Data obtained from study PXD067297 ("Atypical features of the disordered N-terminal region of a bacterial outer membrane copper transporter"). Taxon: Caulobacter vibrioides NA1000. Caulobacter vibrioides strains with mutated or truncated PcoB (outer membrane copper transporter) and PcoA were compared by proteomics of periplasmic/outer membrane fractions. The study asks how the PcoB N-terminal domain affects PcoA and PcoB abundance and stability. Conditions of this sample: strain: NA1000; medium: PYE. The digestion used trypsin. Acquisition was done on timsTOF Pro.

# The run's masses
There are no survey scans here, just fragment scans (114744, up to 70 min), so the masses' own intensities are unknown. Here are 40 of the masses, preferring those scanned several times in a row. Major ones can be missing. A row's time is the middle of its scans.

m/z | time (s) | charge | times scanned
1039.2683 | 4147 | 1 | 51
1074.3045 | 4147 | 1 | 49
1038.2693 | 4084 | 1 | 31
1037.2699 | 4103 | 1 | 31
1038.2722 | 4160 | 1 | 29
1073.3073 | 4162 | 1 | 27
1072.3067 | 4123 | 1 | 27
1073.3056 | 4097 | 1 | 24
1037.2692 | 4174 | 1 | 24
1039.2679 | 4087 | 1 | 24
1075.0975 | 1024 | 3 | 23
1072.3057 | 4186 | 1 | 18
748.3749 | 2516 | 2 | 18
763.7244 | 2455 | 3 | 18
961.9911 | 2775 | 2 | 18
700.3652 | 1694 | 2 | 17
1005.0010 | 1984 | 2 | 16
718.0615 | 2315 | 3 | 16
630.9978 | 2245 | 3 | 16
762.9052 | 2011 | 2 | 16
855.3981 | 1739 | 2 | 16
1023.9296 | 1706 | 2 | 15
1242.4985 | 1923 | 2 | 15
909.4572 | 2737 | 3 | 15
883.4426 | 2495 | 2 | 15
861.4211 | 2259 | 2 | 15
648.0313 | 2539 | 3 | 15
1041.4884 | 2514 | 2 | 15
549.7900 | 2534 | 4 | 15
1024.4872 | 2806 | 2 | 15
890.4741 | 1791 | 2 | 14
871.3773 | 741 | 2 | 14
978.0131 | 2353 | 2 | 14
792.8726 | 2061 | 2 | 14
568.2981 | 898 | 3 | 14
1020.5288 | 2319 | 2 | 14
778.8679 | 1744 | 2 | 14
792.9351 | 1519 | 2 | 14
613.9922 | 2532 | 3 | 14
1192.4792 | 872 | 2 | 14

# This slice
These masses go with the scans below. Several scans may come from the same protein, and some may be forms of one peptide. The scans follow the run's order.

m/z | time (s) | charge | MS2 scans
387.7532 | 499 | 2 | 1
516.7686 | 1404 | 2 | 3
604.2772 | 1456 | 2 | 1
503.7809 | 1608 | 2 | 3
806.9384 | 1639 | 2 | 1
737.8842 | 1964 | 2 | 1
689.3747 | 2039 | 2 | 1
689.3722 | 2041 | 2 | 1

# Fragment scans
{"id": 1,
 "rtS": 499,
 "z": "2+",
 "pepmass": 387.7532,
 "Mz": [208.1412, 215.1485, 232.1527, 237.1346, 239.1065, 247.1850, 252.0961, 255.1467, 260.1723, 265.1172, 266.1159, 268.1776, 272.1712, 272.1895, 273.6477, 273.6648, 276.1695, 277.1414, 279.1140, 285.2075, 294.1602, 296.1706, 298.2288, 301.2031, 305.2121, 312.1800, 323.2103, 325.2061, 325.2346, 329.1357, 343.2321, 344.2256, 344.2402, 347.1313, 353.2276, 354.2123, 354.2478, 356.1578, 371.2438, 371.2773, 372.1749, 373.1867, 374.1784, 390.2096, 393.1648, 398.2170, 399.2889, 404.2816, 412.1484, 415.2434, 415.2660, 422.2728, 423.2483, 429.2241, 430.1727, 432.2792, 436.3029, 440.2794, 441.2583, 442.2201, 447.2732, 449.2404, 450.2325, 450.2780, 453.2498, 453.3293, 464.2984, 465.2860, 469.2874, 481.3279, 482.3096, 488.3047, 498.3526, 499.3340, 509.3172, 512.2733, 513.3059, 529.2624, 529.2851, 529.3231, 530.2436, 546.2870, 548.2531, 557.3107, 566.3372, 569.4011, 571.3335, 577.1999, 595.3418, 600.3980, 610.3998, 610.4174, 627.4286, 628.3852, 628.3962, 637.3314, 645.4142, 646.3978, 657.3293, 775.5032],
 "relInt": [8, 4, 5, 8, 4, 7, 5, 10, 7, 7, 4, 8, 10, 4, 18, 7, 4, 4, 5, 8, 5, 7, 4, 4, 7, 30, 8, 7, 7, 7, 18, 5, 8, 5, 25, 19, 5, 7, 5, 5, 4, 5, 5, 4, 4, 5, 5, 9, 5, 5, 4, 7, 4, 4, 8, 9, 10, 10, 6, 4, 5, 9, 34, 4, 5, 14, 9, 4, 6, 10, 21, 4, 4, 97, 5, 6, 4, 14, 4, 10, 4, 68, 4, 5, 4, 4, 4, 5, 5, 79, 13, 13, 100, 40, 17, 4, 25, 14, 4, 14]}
Annotation: -
Sequence: not identified

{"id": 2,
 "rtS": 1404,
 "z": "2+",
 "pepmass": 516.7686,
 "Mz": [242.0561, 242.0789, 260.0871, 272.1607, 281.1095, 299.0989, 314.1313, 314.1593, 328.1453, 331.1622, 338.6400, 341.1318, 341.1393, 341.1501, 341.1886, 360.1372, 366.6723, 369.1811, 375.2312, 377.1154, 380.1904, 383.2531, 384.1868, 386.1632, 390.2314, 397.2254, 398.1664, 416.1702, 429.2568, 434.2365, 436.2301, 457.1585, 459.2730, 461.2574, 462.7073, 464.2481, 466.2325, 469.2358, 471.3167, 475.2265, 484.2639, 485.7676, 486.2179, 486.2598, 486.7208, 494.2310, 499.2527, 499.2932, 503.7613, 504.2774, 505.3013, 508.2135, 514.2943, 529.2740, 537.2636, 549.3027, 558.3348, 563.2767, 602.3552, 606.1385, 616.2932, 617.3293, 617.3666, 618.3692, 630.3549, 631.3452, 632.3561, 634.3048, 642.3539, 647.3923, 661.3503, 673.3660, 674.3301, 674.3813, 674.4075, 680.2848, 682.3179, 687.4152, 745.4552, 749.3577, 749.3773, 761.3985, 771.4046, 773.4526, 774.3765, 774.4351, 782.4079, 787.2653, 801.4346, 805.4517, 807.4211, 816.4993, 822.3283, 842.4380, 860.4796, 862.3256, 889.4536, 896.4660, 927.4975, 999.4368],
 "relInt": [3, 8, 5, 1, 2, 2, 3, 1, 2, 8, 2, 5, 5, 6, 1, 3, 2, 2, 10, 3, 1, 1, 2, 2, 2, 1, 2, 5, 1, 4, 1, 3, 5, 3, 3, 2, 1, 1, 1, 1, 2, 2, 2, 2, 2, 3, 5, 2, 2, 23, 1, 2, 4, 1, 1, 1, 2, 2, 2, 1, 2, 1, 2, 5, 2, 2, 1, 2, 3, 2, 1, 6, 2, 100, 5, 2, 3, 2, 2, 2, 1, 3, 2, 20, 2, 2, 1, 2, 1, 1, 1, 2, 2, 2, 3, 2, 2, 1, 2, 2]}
Annotation: 242.0789 is b3-H2O; 260.0871 is b3; 341.1501 is b4-H2O; 375.2312 is y3; 398.1664 is b5-H2O; 416.1702 is b5; 486.2598 is y4-H2O; 504.2774 is y4; 617.3666 is y5; 674.3813 is y6; 773.4526 is y7; 860.4796 is y8
Sequence: DGSVGLETVR (99%)
From: Beta-galactosidase (CCNA_02891, A0A0H3CBS5)

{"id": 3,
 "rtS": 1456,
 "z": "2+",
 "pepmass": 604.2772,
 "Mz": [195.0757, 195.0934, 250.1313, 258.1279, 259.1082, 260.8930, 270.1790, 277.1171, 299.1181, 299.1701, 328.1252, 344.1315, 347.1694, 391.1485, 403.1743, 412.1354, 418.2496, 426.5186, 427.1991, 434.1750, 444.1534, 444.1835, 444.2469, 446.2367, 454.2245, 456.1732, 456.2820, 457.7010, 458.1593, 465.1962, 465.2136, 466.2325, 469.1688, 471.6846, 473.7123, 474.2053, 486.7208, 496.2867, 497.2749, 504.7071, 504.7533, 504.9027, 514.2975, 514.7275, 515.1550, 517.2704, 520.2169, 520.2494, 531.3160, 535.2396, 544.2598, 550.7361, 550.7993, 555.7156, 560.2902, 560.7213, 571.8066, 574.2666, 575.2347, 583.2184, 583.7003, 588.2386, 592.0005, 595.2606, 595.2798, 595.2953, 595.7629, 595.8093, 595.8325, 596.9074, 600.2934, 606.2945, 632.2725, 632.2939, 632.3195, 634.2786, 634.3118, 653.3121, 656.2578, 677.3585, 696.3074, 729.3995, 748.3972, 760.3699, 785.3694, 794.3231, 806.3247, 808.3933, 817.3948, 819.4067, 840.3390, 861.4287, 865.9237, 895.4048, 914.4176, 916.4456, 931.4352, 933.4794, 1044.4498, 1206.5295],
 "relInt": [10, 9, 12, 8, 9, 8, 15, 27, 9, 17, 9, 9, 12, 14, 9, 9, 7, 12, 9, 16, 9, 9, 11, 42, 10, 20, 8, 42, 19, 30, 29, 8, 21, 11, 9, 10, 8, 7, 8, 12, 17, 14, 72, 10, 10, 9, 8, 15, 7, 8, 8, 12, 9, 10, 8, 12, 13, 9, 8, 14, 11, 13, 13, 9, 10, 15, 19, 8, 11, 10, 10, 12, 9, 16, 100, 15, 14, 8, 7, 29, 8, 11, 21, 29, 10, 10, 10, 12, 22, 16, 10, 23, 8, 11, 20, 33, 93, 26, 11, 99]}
Annotation: 259.1082 is b2-H2O; 277.1171 is b2; 347.1694 is y3; 446.2367 is y4; 457.7010 is y8-NH3^2+; 595.2798 is precursor-H2O^2+; 595.7629 is precursor-NH3^2+; 632.3195 is y5; 760.3699 is y6; 817.3948 is y7; 914.4176 is y8-NH3; 931.4352 is y8
Sequence: FENGQWVDGR (99%)
From: Beta-galactosidase (CCNA_02891, A0A0H3CBS5)

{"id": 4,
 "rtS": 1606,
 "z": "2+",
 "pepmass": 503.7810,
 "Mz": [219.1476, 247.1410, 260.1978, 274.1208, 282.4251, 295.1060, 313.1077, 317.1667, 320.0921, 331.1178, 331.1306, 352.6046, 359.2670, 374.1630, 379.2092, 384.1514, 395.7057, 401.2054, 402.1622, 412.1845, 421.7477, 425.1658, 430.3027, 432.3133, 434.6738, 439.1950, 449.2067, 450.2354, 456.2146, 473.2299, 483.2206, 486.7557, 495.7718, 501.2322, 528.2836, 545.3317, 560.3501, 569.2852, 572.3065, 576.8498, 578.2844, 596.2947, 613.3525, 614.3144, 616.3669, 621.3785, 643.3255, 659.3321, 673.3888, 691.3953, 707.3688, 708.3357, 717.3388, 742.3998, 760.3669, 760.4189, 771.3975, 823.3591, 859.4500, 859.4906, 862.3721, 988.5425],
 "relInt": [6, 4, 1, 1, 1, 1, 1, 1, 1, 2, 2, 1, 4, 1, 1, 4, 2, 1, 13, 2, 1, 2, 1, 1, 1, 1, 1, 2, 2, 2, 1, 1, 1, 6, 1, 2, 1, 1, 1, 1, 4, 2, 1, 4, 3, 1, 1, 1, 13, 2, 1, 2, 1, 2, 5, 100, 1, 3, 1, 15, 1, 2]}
Annotation: 219.1476 is a2; 247.1410 is b2; 560.3501 is y6; 742.3998 is y8-H2O; 760.4189 is y8; 859.4906 is y9
Sequence: FVEALTAAGK (70%)
From: a variant or close relative of Beta-galactosidase (CCNA_02891, A0A0H3CBS5), if the peptide is right

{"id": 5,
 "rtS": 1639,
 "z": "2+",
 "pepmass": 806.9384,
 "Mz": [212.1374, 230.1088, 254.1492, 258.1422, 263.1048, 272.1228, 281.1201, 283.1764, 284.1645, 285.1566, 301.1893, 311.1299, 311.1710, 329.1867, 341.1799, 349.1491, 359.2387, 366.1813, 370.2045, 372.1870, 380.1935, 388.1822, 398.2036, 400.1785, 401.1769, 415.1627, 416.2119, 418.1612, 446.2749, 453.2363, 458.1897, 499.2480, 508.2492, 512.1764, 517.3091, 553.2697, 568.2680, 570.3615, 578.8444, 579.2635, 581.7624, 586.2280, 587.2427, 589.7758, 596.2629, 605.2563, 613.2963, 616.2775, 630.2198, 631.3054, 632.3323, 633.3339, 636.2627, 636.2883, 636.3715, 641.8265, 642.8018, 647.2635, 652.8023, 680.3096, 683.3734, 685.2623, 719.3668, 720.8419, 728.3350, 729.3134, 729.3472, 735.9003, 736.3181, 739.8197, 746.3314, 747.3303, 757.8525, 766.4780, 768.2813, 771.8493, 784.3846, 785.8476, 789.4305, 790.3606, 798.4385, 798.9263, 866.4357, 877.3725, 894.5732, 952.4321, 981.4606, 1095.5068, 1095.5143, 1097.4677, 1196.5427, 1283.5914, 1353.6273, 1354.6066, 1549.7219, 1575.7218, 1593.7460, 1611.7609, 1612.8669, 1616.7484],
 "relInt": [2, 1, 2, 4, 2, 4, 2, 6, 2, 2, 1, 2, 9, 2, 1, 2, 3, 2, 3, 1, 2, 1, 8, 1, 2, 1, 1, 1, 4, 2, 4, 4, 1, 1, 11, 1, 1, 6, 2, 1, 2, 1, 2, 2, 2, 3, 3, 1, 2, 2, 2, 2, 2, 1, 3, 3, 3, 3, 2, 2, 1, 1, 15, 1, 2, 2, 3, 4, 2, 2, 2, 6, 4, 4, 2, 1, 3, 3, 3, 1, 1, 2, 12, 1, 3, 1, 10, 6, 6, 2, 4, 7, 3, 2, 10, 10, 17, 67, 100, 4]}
Annotation: 272.1228 is b3; 458.1897 is b5; 570.3615 is y6; 587.2427 is b6-H2O; 605.2563 is b6; 641.8265 is b13^2+; 735.9003 is y14^2+; 766.4780 is y8; 798.4385 is precursor-NH3^2+; 894.5732 is y9; 1612.8669 is precursor
Sequence: AAEADFNKPVPAAALK (90%)
From: Beta-galactosidase (CCNA_02891, A0A0H3CBS5)
Probable co-eluting peptide: VGTASTNDFSDASLAR (2+), giving 258.1422 is b3; 359.2387 is y3; 416.2119 is b5; 446.2749 is y4; 517.3091 is y5; 631.3054 is b7; 632.3323 is y6; 719.3668 is y7; 746.3314 is b8; 866.4357 is y8; 981.4606 is y9; 1095.5068 is y10; 1283.5914 is y12

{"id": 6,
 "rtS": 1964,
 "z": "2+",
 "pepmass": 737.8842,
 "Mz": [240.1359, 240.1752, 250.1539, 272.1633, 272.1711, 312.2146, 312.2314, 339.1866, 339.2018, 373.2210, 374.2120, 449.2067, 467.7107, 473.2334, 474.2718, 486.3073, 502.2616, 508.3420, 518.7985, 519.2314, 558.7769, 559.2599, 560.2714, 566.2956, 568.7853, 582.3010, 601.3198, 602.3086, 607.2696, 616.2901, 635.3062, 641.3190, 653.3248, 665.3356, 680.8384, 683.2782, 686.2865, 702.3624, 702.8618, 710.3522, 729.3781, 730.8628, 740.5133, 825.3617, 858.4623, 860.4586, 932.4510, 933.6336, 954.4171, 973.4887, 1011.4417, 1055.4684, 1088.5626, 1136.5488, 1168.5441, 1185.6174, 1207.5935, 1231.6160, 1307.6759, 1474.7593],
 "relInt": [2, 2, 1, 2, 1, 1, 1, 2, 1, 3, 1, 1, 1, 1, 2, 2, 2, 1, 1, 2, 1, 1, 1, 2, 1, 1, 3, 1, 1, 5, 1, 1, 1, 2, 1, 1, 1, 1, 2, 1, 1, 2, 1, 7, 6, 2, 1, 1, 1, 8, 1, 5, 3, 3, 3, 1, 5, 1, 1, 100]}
Annotation: 240.1752 is a3; 250.1539 is b3-H2O; 272.1711 is y2; 339.2018 is b4; 373.2210 is y3; 474.2718 is a5; 486.3073 is y4; 502.2616 is b5; 560.2714 is y10-NH3^2+; 568.7853 is y10^2+; 601.3198 is y5; 702.3624 is y13^2+; 702.8618 is y13^2+ 13C; 729.3781 is precursor-NH3^2+; 858.4623 is y8; 973.4887 is y9; 1136.5488 is y10; 1207.5935 is y11; 1474.7593 is precursor
Sequence: APVAYDGTVDLTPR (99%)
From: Beta-galactosidase (CCNA_02891, A0A0H3CBS5)

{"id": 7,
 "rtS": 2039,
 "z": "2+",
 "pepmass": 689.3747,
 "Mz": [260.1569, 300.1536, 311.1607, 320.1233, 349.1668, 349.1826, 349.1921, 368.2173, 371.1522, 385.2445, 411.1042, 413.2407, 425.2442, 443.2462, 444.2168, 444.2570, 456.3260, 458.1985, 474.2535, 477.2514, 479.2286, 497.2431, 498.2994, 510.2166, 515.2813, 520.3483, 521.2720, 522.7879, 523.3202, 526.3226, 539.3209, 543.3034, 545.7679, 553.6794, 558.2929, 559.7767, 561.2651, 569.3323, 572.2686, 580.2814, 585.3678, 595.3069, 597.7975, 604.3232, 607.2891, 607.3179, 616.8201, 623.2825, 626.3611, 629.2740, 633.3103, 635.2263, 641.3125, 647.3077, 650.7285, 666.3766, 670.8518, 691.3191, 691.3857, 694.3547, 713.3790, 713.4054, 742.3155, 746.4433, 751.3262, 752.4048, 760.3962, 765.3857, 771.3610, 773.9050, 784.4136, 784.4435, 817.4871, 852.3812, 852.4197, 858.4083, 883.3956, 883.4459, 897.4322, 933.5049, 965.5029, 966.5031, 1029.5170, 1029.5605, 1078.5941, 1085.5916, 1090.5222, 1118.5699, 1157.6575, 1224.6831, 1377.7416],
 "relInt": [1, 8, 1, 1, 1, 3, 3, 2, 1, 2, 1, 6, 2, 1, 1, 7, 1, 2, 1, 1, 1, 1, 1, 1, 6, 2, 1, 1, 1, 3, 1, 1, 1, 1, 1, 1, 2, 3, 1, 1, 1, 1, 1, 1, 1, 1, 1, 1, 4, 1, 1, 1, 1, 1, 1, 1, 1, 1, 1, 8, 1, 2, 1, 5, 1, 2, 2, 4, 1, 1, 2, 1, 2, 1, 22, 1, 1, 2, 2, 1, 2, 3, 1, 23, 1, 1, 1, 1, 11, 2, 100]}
Annotation: 300.1536 is b3; 385.2445 is a4; 413.2407 is b4; 443.2462 is internal-EILS; 444.2570 is y4; 474.2535 is y9-H2O^2+; 526.3226 is b5; 595.3069 is y11-H2O^2+; 604.3232 is y11^2+; 607.3179 is y5; 666.3766 is b7-H2O; 694.3547 is y6; 765.3857 is y7; 852.4197 is y8; 965.5029 is y9; 1078.5941 is y10; 1377.7416 is precursor
Sequence: AVEILSASYPATR (99%)
From: Beta-galactosidase (CCNA_02891, A0A0H3CBS5)

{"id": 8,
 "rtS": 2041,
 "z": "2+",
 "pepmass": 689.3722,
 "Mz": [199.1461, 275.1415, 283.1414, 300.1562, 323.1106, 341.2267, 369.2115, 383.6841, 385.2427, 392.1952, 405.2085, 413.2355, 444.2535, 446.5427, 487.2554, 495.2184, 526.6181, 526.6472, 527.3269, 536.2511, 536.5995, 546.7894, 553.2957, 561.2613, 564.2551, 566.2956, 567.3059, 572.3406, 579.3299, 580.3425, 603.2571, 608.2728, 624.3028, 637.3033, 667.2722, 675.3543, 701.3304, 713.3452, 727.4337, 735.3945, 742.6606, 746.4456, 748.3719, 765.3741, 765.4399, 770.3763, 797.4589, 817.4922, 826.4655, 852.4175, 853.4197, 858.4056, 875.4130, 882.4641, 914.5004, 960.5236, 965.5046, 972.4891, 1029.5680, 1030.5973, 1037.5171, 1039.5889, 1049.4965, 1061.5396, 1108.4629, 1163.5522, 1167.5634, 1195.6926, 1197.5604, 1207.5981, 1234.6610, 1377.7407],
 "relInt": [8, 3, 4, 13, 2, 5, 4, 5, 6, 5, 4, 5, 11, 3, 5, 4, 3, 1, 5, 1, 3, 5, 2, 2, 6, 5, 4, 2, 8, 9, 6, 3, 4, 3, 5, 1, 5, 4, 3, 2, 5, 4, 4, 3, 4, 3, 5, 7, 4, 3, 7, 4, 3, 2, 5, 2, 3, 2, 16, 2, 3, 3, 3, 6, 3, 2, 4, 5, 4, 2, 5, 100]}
Same precursor as scan 7 and at about the same time. Recurring here: that scan's b3, b4, y4, y7, y8 and y9.
Annotation: 300.1562 is b3; 385.2427 is a4; 413.2355 is b4; 444.2535 is y4; 748.3719 is y7-NH3; 765.3741 is y7; 852.4175 is y8; 965.5046 is y9; 1061.5396 is y10-NH3
Sequence: AVEILSASYPATR (90%)
From: Beta-galactosidase (CCNA_02891, A0A0H3CBS5)

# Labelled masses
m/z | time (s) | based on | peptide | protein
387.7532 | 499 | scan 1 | unlabelled | -
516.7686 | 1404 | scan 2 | DGSVGLETVR | Beta-galactosidase (A0A0H3CBS5)
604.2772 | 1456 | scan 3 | FENGQWVDGR | Beta-galactosidase (A0A0H3CBS5)
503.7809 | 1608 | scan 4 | FVEALTAAGK (uncertain) | a variant or close relative of Beta-galactosidase (A0A0H3CBS5), if the peptide is right
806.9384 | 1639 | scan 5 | AAEADFNKPVPAAALK | Beta-galactosidase (A0A0H3CBS5)
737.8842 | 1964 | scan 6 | APVAYDGTVDLTPR | Beta-galactosidase (A0A0H3CBS5)
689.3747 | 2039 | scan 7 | AVEILSASYPATR | Beta-galactosidase (A0A0H3CBS5)
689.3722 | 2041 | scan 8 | AVEILSASYPATR | Beta-galactosidase (A0A0H3CBS5)

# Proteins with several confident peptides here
- Scans 2, 3, 5, 6, 7 and 8: 5 peptides of Beta-galactosidase (CCNA_02891, A0A0H3CBS5). These scans cover residues 248-260, 305-320, 507-520, 575-584 and 588-597 of its 628 residues. Scan 4 may belong here too.